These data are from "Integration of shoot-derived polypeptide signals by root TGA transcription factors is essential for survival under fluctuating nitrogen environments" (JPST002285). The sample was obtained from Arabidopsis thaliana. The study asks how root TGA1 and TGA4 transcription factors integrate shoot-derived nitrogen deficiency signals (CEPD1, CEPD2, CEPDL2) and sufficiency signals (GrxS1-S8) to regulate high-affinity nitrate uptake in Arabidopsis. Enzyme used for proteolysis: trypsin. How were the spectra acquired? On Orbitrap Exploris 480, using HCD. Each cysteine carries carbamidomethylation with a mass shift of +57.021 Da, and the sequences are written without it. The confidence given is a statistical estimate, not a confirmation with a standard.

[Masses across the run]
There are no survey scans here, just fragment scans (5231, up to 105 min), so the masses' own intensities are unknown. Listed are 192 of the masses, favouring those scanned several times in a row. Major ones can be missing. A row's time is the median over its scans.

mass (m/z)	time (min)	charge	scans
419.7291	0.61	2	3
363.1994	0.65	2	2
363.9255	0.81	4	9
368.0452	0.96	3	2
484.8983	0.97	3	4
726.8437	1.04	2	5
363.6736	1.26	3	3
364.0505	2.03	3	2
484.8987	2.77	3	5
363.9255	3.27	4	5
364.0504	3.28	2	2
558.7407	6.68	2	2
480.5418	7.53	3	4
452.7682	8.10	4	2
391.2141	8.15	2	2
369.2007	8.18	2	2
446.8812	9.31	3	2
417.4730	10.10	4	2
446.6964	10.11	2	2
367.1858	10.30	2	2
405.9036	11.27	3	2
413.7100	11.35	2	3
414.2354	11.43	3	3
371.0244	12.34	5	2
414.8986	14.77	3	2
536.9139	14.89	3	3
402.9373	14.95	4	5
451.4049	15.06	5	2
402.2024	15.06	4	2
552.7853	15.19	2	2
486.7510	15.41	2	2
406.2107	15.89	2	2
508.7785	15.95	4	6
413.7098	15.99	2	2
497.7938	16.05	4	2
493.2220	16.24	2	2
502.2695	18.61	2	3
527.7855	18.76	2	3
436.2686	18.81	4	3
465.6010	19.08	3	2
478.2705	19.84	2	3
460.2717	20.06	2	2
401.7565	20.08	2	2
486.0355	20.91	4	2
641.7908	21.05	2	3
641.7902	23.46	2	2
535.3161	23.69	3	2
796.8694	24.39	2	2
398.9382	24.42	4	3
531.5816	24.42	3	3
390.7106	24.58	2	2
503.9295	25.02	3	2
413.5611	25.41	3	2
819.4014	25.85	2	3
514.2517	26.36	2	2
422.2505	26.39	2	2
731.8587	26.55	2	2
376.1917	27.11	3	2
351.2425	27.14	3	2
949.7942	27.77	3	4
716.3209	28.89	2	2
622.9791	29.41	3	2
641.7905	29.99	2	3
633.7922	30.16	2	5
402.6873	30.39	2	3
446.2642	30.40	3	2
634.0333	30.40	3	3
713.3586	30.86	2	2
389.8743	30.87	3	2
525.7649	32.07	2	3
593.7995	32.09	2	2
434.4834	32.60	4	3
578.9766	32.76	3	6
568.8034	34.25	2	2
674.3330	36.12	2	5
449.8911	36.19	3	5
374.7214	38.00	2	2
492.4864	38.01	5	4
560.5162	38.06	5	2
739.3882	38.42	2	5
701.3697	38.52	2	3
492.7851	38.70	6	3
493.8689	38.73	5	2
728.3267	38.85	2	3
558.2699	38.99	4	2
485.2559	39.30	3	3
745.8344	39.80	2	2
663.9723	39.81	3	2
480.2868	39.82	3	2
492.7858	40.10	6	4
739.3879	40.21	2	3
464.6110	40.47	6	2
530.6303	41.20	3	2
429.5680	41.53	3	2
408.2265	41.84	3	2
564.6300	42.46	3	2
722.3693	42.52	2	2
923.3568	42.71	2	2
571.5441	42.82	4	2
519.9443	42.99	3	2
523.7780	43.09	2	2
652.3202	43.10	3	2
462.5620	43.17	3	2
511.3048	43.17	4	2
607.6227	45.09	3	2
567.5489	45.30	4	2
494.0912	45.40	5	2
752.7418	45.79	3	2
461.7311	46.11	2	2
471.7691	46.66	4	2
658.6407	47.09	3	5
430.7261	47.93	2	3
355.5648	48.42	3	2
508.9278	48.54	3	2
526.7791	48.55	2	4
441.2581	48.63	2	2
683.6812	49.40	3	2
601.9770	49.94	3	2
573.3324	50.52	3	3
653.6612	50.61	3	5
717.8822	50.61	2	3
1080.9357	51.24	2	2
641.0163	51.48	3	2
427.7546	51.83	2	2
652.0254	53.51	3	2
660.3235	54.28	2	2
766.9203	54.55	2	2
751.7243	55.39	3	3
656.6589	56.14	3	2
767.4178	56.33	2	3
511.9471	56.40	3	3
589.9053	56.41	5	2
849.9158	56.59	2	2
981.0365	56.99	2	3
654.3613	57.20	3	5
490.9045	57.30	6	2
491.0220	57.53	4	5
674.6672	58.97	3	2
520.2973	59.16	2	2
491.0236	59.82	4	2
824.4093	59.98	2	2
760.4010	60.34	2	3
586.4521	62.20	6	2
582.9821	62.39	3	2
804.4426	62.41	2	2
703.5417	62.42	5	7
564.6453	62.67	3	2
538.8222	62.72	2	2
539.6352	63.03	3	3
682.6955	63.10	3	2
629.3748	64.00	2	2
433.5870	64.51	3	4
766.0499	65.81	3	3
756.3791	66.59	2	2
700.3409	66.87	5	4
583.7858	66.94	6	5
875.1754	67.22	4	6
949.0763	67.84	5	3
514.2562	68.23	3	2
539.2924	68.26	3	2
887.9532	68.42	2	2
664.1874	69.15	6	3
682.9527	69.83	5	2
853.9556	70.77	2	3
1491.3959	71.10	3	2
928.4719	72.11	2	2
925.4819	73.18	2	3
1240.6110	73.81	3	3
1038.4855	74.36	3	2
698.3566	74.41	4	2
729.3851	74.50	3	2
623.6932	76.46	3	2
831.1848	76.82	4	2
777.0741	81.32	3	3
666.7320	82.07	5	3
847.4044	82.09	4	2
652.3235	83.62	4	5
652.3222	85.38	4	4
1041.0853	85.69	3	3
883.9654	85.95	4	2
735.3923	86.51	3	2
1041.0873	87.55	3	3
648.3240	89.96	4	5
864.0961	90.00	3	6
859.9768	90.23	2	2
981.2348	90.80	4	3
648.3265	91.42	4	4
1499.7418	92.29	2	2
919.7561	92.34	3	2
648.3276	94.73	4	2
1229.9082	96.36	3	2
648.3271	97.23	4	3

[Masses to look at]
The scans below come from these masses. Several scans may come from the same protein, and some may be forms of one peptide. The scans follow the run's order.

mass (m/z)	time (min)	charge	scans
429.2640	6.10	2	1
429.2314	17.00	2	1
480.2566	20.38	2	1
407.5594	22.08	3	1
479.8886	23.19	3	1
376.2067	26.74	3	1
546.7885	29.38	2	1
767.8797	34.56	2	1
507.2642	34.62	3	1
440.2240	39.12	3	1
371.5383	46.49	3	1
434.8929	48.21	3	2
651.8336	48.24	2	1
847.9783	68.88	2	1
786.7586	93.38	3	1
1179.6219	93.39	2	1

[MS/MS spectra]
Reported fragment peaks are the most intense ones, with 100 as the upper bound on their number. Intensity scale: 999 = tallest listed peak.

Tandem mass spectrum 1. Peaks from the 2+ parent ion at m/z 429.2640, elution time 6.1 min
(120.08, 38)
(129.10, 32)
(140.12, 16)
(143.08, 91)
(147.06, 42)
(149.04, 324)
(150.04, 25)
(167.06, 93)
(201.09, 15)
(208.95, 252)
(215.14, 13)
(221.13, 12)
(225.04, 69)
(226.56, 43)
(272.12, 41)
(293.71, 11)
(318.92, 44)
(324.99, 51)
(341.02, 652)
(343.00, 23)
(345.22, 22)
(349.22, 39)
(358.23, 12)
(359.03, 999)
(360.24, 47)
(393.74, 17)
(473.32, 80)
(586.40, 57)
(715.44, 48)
Best candidate: AAEILGRK [very likely, 90%]
From: Fumarate hydratase 1, mitochondrial (FUM1, P93033)
Peak annotations: 129.10 is y1-H2O, 143.08 is b2, 272.12 is b3, 293.71 is y5++, 349.22 is y6-H2O++, 358.23 is y6++, 360.24 is y3, 393.74 is y7++, 473.32 is y4, 586.40 is y5, 715.44 is y6

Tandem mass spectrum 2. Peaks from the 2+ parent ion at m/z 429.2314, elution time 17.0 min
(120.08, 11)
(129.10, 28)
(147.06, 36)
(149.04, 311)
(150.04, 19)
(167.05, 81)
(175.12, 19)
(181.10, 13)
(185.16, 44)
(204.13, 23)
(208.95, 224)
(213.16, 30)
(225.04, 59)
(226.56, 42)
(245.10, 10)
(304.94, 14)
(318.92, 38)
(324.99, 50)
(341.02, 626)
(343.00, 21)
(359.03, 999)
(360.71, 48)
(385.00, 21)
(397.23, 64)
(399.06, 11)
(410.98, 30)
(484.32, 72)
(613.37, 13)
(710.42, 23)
Best candidate: M[Oxidation]PEPIVR [very likely, 90%]
From: Fumarate hydratase 1, mitochondrial (FUM1, P93033) (or a close relative)
Peak annotations: 175.12 is y1, 181.10 is b2-CH4SO, 245.10 is b2, 397.23 is precursor-CH4SO++, 484.32 is y4, 613.37 is y5, 710.42 is y6

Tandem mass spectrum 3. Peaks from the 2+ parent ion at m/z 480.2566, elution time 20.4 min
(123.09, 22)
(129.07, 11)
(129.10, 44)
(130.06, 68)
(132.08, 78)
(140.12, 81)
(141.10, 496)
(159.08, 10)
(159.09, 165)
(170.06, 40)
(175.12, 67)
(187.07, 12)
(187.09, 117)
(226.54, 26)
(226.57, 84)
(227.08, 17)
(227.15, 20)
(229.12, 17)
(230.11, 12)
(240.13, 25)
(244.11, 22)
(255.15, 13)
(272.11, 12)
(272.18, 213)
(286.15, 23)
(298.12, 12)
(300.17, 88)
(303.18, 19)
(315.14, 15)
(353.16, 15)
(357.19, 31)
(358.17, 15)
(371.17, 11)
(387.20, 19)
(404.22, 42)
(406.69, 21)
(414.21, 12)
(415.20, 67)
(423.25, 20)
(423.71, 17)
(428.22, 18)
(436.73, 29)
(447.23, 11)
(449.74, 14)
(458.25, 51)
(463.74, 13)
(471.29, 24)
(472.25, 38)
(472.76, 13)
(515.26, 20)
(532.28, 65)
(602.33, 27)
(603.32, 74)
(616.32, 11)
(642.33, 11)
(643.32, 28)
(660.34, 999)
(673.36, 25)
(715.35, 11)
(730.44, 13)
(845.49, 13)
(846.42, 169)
Best candidate: LWGAQTQR [near certain, 99%]
From: Fumarate hydratase 1, mitochondrial (FUM1, P93033) (or a close relative)
Peak annotations: 129.07 is internal GA, 159.09 is immonium W, 175.12 is y1, 230.11 is internal QT, 244.11 is internal WG, 272.18 is a2, 286.15 is y2-NH3, 300.17 is b2, 303.18 is y2, 315.14 is internal WGA, 357.19 is b3, 358.17 is internal QTQ, 387.20 is y3-NH3, 404.22 is y3, 415.20 is y7-NH3++, 423.71 is y7++, 515.26 is y4-NH3, 532.28 is y4, 603.32 is y5, 642.33 is y6-H2O, 643.32 is y6-NH3, 660.34 is y6, 846.42 is y7

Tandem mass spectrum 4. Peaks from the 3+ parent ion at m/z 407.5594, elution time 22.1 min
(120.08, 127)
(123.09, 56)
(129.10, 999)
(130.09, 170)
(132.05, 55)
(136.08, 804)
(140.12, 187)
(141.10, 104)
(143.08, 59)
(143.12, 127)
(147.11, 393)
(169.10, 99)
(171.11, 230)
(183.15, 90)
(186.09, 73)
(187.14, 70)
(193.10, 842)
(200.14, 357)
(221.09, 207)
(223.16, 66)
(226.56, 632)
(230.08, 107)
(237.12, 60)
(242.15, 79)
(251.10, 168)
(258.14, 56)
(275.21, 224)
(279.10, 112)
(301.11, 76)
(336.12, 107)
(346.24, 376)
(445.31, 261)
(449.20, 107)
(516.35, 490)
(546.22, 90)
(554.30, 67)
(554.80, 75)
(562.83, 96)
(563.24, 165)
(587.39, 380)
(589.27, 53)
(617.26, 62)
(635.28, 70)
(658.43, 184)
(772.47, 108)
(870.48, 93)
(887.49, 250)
Best candidate: IGYDNAAAVAKK [near certain, 99%]
From: Fumarate hydratase 1, mitochondrial (FUM1, P93033)
Peak annotations: 129.10 is y1-H2O, 130.09 is y1-NH3, 136.08 is immonium Y, 143.08 is internal AA, 143.12 is a2, 147.11 is y1, 171.11 is b2, 186.09 is internal NA, 193.10 is internal GY-CO, 200.14 is internal AK, 221.09 is internal GY, 223.16 is y4++, 230.08 is internal DN, 242.15 is internal AAV, 251.10 is internal YD-CO, 275.21 is y2, 279.10 is internal YD, 301.11 is internal DNA, 336.12 is internal GYD, 346.24 is y3, 445.31 is y4, 449.20 is b4, 516.35 is y5, 546.22 is b5-NH3, 554.30 is y11++, 554.80 is y11++ isotope, 563.24 is b5, 587.39 is y6, 617.26 is b6-NH3, 658.43 is y7, 772.47 is y8, 870.48 is y9-NH3, 887.49 is y9

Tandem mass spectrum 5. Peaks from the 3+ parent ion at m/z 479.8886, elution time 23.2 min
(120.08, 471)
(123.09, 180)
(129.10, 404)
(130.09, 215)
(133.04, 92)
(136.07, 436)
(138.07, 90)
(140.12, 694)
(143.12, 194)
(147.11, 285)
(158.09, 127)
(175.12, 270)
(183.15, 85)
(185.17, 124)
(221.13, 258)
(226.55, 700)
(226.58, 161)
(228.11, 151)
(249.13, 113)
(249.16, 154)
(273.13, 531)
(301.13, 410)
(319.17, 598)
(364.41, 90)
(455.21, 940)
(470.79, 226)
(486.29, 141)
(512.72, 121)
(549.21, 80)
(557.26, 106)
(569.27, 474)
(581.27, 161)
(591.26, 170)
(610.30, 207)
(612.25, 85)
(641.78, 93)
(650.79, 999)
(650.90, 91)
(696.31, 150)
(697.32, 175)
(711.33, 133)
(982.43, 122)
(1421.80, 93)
Best candidate: HYLDGRDFDGSR [near certain, 99%]
From: Serine/arginine-rich splicing factor RS2Z33 (RS2Z33, Q8VYA5)
Peak annotations: 120.08 is immonium F, 136.07 is immonium Y, 158.09 is y1-NH3, 175.12 is y1, 273.13 is a2, 301.13 is b2, 319.17 is y3, 455.21 is y8++, 512.72 is y9++, 569.27 is y10++, 581.27 is y5, 641.78 is y11-H2O++, 650.79 is y11++, 696.31 is y6

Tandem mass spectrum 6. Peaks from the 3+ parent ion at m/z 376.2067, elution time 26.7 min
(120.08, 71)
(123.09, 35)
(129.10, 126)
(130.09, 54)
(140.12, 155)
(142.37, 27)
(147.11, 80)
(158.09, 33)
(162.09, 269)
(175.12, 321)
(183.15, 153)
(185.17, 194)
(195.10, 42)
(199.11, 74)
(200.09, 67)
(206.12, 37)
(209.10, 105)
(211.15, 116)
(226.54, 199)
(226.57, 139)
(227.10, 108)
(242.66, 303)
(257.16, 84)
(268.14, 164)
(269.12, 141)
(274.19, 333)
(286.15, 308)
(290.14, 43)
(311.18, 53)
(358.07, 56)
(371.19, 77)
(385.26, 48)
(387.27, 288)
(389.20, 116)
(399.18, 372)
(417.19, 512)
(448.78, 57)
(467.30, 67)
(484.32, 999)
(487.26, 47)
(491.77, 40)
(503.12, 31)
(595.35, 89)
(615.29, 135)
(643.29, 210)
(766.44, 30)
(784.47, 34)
Best candidate: ERMPEPIVR [near certain, 99%]
From: Fumarate hydratase 1, mitochondrial (FUM1, P93033) (or a close relative)
Peak annotations: 158.09 is y1-NH3, 175.12 is y1, 183.15 is internal PI-CO, 199.11 is internal PE-CO, 200.09 is b3-H2O++, 209.10 is b3++, 211.15 is internal PI, 227.10 is internal PE, 242.66 is y4++, 257.16 is y2-NH3, 268.14 is b2-H2O, 269.12 is b2-NH3, 274.19 is y2, 286.15 is b2, 387.27 is y3, 389.20 is a3, 399.18 is b3-H2O, 417.19 is b3, 467.30 is y4-NH3, 484.32 is y4, 595.35 is y5-H2O, 615.29 is a5, 643.29 is b5

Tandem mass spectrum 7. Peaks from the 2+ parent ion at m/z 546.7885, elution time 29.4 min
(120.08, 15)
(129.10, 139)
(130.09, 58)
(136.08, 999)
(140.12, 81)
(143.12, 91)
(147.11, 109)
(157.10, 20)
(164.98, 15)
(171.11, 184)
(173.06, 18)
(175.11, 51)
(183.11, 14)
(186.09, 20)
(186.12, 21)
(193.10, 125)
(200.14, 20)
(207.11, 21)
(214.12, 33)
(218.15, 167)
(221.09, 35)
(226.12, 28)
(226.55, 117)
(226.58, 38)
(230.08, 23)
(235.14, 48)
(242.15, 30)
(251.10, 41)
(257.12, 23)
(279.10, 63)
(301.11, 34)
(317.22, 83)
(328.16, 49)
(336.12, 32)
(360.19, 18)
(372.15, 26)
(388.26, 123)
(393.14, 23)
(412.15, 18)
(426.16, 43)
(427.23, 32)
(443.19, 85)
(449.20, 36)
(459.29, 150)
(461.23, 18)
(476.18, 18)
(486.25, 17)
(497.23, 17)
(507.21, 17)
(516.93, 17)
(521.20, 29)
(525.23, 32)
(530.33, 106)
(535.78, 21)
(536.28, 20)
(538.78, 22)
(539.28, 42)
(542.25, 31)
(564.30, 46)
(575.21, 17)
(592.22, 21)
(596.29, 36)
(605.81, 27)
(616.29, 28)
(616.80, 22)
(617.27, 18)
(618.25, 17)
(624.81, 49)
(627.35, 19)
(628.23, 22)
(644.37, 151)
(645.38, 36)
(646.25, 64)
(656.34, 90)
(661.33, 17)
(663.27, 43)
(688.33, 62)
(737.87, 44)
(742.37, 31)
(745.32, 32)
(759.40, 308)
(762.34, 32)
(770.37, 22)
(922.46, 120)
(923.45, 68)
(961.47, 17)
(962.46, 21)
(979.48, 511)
Relative to scan 4, the neutral mass is about 128.09 Da lighter. Recurring here: that scan's b2, b4 and y1. Moved by the same mass: that scan's y3 to 218.15 (y2 here), y4 to 317.22 (y3 here), y5 to 388.26 (y4 here), y6 to 459.29 (y5 here), y7 to 530.33 (y6 here).
Best candidate: IGYDNAAAVAK [near certain, 99%]
From: Fumarate hydratase 1, mitochondrial (FUM1, P93033) (or a close relative)
Peak annotations: 129.10 is y1-H2O, 130.09 is y1-NH3, 136.08 is immonium Y, 143.12 is a2, 147.11 is y1, 171.11 is b2, 186.09 is internal NA, 193.10 is internal GY-CO, 200.14 is y2-H2O, 214.12 is internal AAA, 218.15 is y2, 221.09 is internal GY, 230.08 is internal DN, 242.15 is internal AAV, 251.10 is internal YD-CO, 257.12 is internal NAA, 279.10 is internal YD, 301.11 is internal DNA, 317.22 is y3, 328.16 is internal NAAA, 336.12 is internal GYD, 372.15 is internal DNAA, 388.26 is y4, 393.14 is internal YDN, 449.20 is b4, 459.29 is y5, 530.33 is y6, 627.35 is y7-NH3, 644.37 is y7, 742.37 is y8-NH3, 759.40 is y8, 922.46 is y9, 961.47 is y10-H2O, 962.46 is y10-NH3, 979.48 is y10

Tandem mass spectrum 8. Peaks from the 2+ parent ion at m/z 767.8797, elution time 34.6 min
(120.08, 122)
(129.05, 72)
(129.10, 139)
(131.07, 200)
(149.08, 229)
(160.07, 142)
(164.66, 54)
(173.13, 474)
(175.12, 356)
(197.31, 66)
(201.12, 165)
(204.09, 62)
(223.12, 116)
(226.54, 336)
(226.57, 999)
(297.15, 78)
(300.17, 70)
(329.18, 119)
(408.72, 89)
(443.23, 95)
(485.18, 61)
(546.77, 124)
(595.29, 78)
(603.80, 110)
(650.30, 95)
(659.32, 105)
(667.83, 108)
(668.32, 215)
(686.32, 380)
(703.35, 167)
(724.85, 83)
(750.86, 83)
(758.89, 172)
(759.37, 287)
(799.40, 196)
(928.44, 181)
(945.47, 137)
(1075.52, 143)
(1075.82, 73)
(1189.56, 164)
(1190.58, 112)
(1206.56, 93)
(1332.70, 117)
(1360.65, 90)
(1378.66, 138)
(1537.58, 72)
Best candidate: SLQNFEIGGERER [near certain, 99%]
From: Fumarate hydratase 1, mitochondrial (FUM1, P93033)
Peak annotations: 120.08 is immonium F, 173.13 is a2, 175.12 is y1, 201.12 is b2, 329.18 is b3, 408.72 is y7++, 443.23 is b4, 546.77 is y9++, 595.29 is y10-NH3++, 603.80 is y10++, 659.32 is y11-NH3++, 667.83 is y11++, 686.32 is y6-NH3, 703.35 is y6, 758.89 is precursor-H2O++, 759.37 is precursor-NH3++, 799.40 is y7-NH3, 928.44 is b9-H2O, 945.47 is y8, 1075.52 is b10, 1189.56 is y10-NH3, 1360.65 is b12

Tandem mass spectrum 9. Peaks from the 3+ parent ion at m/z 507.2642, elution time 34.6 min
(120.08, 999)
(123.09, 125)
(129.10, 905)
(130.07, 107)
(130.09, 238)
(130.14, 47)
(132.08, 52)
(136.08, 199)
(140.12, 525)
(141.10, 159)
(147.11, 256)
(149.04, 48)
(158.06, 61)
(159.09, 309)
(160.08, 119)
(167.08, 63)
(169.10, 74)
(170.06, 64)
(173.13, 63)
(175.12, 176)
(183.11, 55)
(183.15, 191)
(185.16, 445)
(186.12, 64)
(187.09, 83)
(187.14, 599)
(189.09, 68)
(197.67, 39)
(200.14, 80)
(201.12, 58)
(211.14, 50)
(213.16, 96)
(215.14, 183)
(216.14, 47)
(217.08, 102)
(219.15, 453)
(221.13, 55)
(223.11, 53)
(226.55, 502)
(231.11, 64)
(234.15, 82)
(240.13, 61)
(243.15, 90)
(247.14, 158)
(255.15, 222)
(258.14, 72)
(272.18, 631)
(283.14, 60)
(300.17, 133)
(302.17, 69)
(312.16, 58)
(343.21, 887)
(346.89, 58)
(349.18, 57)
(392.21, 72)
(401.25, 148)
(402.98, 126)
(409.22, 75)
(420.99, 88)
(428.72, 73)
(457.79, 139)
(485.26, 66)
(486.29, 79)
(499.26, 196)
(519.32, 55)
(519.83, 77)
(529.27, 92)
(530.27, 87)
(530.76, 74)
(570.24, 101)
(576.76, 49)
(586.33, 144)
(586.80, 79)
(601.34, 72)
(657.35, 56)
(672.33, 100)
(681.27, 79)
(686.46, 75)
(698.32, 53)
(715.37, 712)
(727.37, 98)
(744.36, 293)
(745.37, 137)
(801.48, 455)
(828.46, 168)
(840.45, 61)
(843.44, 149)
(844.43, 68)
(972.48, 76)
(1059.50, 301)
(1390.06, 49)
Best candidate: VFTLSEVSQHSSAK [near certain, 99%]
From: Cytochrome B5 isoform D (CYTB5-D, Q9ZWT2)
Peak annotations: 120.08 is immonium F, 129.10 is y1-H2O, 130.09 is y1-NH3, 147.11 is y1, 201.12 is y2-NH3, 219.15 is a2, 247.14 is b2, 302.17 is internal TLS, 392.21 is y4, 529.27 is y5, 530.27 is y10++, 586.80 is y11++, 744.36 is y7, 843.44 is y8, 972.48 is y9, 1059.50 is y10

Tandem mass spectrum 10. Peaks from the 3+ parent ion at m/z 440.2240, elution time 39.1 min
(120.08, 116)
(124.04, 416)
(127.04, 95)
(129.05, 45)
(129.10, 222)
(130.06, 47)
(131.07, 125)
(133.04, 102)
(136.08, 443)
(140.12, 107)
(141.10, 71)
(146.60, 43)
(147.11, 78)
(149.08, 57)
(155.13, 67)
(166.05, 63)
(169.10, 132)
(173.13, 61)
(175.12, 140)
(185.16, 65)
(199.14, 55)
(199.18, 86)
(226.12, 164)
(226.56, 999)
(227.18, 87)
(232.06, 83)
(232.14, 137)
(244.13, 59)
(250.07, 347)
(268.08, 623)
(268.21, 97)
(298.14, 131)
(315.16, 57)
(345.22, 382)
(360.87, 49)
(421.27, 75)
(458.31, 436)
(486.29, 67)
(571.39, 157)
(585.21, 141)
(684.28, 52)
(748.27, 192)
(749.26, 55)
Best candidate: HQM[Oxidation]DGYLLLGR [near certain, 99%]
From: Serine/arginine-rich SC35-like splicing factor SCL30A (SCL30A, Q9LHP2)
Peak annotations: 136.08 is immonium Y, 175.12 is y1, 232.14 is y2, 345.22 is y3, 458.31 is y4, 571.39 is y5, 585.21 is b5, 748.27 is b6

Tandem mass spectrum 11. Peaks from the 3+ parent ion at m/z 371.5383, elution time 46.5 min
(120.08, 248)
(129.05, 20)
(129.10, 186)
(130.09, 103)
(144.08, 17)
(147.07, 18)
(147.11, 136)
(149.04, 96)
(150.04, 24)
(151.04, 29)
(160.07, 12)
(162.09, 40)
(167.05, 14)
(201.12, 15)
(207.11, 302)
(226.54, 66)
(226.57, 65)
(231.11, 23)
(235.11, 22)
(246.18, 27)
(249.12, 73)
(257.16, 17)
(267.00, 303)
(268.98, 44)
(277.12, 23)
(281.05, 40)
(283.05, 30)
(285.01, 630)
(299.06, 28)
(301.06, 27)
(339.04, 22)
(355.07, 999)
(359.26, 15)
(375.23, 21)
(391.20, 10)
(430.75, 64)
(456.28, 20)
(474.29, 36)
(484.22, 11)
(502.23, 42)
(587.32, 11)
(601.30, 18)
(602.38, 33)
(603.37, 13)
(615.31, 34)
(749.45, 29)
Best candidate: SFEFKDIVK [near certain, 99%]
From: Fumarate hydratase 1, mitochondrial (FUM1, P93033) (or a close relative)
Peak annotations: 120.08 is immonium F, 129.10 is y1-H2O, 130.09 is y1-NH3, 147.11 is y1, 207.11 is a2, 235.11 is b2, 246.18 is y2, 359.26 is y3, 375.23 is y6++, 391.20 is internal FKD, 430.75 is y7-H2O++, 456.28 is y4-H2O, 474.29 is y4, 602.38 is y5, 749.45 is y6

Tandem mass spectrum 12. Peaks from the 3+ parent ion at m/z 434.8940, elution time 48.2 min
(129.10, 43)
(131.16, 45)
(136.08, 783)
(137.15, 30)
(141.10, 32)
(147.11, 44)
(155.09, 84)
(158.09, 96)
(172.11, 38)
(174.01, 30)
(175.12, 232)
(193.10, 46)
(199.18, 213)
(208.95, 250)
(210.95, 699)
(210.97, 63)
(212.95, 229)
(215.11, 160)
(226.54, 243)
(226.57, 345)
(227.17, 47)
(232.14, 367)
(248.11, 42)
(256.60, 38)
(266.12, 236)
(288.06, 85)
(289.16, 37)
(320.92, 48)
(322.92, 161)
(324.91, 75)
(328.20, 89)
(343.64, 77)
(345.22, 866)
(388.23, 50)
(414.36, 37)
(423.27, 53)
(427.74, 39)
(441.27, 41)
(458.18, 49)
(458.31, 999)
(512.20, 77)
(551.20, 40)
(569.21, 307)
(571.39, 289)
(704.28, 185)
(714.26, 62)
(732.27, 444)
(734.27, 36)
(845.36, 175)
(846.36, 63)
Against scan 10, the neutral mass is about 15.99 Da lighter. Recurring here: scan 10's y1, y2, y3, y4 and y5. Shifted by that mass: that scan's b5 to 569.21, b6 to 732.27.
Best candidate: HQMDGYLLLGR [near certain, 99%]
From: Serine/arginine-rich SC35-like splicing factor SCL30A (SCL30A, Q9LHP2)
Peak annotations: 136.08 is immonium Y, 158.09 is y1-NH3, 175.12 is y1, 199.18 is internal LL-CO, 215.11 is y2-NH3, 227.17 is internal LL, 232.14 is y2, 248.11 is b2-H2O, 256.60 is b4++, 266.12 is b2, 328.20 is y3-NH3, 345.22 is y3, 458.31 is y4, 551.20 is b5-H2O, 569.21 is b5, 571.39 is y5, 704.28 is a6, 714.26 is b6-H2O, 732.27 is b6, 845.36 is b7

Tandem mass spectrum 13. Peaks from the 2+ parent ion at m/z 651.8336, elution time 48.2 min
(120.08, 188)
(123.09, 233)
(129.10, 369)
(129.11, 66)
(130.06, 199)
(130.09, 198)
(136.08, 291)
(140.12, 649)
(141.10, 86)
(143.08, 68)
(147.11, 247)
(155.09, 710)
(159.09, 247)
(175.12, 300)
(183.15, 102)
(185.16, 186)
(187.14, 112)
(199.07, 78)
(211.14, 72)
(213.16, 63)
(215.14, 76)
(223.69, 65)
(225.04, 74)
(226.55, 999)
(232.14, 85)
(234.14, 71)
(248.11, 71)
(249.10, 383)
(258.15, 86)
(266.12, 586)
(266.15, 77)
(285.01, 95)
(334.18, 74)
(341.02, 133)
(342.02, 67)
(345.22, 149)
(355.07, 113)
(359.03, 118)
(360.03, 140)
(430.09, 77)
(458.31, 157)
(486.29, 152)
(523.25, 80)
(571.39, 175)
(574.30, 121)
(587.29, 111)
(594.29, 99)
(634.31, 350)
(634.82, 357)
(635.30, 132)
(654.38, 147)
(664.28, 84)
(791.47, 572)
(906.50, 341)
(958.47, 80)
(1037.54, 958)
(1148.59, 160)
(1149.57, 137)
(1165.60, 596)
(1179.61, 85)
The same neutral mass as scan 12, in a different charge state and at about the same time. Shared peaks include that scan's b2, y1, y2, y3, y4 and y5.
Best candidate: HQMDGYLLLGR [near certain, 99%]
From: Serine/arginine-rich SC35-like splicing factor SCL30A (SCL30A, Q9LHP2)
Peak annotations: 129.11 is immonium R, 136.08 is immonium Y, 175.12 is y1, 232.14 is y2, 248.11 is b2-H2O, 249.10 is b2-NH3, 266.12 is b2, 345.22 is y3, 458.31 is y4, 571.39 is y5, 574.30 is y10-H2O++, 791.47 is y7, 906.50 is y8, 1037.54 is y9, 1165.60 is y10

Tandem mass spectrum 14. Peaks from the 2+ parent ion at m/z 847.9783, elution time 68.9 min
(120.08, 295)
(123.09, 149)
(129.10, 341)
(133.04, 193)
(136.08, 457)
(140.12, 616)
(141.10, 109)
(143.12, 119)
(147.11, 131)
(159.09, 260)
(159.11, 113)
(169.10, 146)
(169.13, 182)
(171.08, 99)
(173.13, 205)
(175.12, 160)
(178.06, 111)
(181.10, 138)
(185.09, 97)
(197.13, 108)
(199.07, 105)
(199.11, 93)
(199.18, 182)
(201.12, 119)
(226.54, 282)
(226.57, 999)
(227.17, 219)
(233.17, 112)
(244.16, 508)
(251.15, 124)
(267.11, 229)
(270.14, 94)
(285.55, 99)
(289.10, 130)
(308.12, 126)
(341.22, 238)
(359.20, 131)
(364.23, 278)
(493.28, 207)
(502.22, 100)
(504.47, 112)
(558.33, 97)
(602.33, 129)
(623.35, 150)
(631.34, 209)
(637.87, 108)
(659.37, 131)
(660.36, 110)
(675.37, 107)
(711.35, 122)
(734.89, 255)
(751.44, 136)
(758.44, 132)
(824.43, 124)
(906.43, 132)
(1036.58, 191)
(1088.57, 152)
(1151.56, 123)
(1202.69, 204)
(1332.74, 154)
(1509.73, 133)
Best candidate: LLHESLMLVTSLNPK [near certain, 99%]
From: Fumarate hydratase 1, mitochondrial (FUM1, P93033) (or a close relative)
Peak annotations: 129.10 is y1-H2O, 147.11 is y1, 199.18 is a2, 227.17 is b2, 244.16 is y2, 364.23 is b3, 493.28 is b4, 558.33 is y5, 659.37 is y6, 675.37 is b6-H2O, 734.89 is y13++, 758.44 is y7, 824.43 is b7, 1036.58 is b9, 1202.69 is y11

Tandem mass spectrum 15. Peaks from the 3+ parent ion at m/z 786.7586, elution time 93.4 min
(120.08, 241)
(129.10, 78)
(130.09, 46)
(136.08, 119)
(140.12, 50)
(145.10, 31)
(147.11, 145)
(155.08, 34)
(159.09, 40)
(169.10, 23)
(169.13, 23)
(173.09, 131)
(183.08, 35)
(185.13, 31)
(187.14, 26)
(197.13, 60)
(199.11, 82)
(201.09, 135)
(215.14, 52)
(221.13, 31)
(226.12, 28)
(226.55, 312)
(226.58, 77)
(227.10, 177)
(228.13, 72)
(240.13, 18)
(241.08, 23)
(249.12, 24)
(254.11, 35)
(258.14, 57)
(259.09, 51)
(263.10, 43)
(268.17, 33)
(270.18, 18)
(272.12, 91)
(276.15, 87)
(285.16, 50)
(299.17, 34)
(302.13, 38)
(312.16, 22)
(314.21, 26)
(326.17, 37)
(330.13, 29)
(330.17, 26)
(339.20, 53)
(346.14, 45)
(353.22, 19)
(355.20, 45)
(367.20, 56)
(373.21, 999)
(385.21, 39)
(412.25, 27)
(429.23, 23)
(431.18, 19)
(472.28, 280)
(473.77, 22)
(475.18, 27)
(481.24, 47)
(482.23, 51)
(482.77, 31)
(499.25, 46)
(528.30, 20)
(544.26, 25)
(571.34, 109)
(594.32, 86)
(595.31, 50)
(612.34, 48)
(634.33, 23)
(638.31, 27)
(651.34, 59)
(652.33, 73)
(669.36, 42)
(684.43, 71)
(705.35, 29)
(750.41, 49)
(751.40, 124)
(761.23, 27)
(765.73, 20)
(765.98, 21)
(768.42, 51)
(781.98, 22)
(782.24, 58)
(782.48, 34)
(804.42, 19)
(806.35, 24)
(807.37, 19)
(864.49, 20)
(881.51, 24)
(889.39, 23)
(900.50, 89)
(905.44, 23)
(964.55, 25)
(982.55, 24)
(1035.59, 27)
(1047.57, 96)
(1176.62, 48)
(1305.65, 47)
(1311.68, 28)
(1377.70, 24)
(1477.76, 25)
Best candidate: EAALNLGVLTAEEFDTLVVPEK [very likely, 90%]
From: Fumarate hydratase 1, mitochondrial (FUM1, P93033)
Peak annotations: 120.08 is immonium F, 129.10 is y1-H2O, 130.09 is y1-NH3, 147.11 is y1, 169.13 is internal VP-CO, 173.09 is a2, 183.08 is b2-H2O, 185.13 is internal AL, 187.14 is internal LT-CO, 197.13 is internal VP, 199.11 is internal PE-CO, 201.09 is b2, 215.14 is internal LT, 227.10 is internal PE, 228.13 is internal LN, 241.08 is internal EE-H2O, 254.11 is b3-H2O, 258.14 is y2-H2O, 259.09 is internal EE, 263.10 is internal FD, 270.18 is internal LGV, 272.12 is b3, 276.15 is y2, 285.16 is internal NLG, 299.17 is internal ALN, 302.13 is internal TAE, 314.21 is internal VLT, 326.17 is internal VPE, 355.20 is y3-H2O, 367.20 is b4-H2O, 373.21 is y3, 385.21 is b4, 412.25 is internal ALNL, 431.18 is internal TAEE, 472.28 is y4, 481.24 is b5-H2O, 482.23 is b5-NH3, 499.25 is b5, 571.34 is y5, 594.32 is b6-H2O, 595.31 is b6-NH3, 612.34 is b6, 651.34 is b7-H2O, 652.33 is b7-NH3, 669.36 is b7, 684.43 is y6, 750.41 is b8-H2O, 751.40 is b8-NH3, 768.42 is b8, 881.51 is b9, 900.50 is y8, 964.55 is b10-H2O, 982.55 is b10, 1035.59 is b11-H2O, 1047.57 is y9, 1176.62 is y10, 1305.65 is y11, 1311.68 is b13

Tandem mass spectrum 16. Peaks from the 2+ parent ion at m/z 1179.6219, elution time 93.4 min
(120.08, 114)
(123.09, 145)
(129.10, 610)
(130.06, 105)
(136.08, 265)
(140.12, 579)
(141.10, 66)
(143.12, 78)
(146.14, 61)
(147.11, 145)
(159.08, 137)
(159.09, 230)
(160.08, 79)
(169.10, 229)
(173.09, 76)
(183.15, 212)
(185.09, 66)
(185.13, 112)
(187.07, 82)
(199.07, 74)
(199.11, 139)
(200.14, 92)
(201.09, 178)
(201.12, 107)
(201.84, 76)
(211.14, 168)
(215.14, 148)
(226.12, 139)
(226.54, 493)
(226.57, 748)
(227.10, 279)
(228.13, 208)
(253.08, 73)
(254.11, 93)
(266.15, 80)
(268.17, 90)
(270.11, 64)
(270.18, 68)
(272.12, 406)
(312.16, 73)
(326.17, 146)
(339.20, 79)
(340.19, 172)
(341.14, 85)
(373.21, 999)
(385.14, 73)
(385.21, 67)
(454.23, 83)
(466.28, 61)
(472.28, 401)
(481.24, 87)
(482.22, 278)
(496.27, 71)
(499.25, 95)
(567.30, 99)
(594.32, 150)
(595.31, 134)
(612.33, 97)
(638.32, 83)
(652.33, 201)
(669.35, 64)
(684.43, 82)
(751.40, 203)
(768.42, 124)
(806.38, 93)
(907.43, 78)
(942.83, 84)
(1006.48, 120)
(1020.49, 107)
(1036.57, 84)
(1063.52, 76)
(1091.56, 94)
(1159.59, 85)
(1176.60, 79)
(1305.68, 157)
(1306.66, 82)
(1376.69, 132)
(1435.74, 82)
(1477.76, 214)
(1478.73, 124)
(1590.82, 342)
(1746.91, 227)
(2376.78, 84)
The same neutral mass as scan 15, in a different charge state and at about the same time. Recurring here: scan 15's b6, b7, b8, y1, y3, y4, y6 and y10.
Best candidate: EAALNLGVLTAEEFDTLVVPEK [near certain, 99%]
From: Fumarate hydratase 1, mitochondrial (FUM1, P93033)
Peak annotations: 120.08 is immonium F, 129.10 is y1-H2O, 147.11 is y1, 173.09 is a2, 201.09 is b2, 254.11 is b3-H2O, 270.18 is internal LGV, 272.12 is b3, 326.17 is internal VPE, 373.21 is y3, 385.21 is b4, 472.28 is y4, 481.24 is b5-H2O, 482.22 is b5-NH3, 499.25 is b5, 594.32 is b6-H2O, 595.31 is b6-NH3, 612.33 is b6, 652.33 is b7-NH3, 669.35 is b7, 684.43 is y6, 751.40 is b8-NH3, 768.42 is b8, 1036.57 is b11-NH3, 1159.59 is y10-NH3, 1176.60 is y10, 1376.69 is y12, 1477.76 is y13, 1590.82 is y14, 1746.91 is y16

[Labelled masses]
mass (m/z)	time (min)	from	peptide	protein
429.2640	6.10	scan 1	AAEILGRK	FUM1
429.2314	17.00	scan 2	M[Oxidation]PEPIVR	FUM1 (or a close relative)
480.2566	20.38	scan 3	LWGAQTQR	FUM1 (or a close relative)
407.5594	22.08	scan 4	IGYDNAAAVAKK	FUM1
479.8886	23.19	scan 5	HYLDGRDFDGSR	RS2Z33
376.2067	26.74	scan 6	ERMPEPIVR	FUM1 (or a close relative)
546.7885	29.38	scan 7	IGYDNAAAVAK	FUM1 (or a close relative)
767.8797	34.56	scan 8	SLQNFEIGGERER	FUM1
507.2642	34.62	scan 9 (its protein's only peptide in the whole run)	VFTLSEVSQHSSAK	CYTB5-D (rests on one peptide)
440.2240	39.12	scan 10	HQM[Oxidation]DGYLLLGR	SCL30A
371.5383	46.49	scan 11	SFEFKDIVK	FUM1 (or a close relative)
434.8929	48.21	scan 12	HQMDGYLLLGR	SCL30A
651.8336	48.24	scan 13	HQMDGYLLLGR	SCL30A
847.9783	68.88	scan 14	LLHESLMLVTSLNPK	FUM1 (or a close relative)
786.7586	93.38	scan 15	EAALNLGVLTAEEFDTLVVPEK	FUM1
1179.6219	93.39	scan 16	EAALNLGVLTAEEFDTLVVPEK	FUM1

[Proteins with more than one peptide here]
- Scans 1, 2, 3, 4, 6, 7, 8, 11, 14, 15 and 16: 10 peptides of Fumarate hydratase 1, mitochondrial (FUM1, P93033). These scans cover residues 49-76, 143-150, 203-211, 429-455 and 465-486 of its 492 residues. 6 of the peptides could also come from a close relative.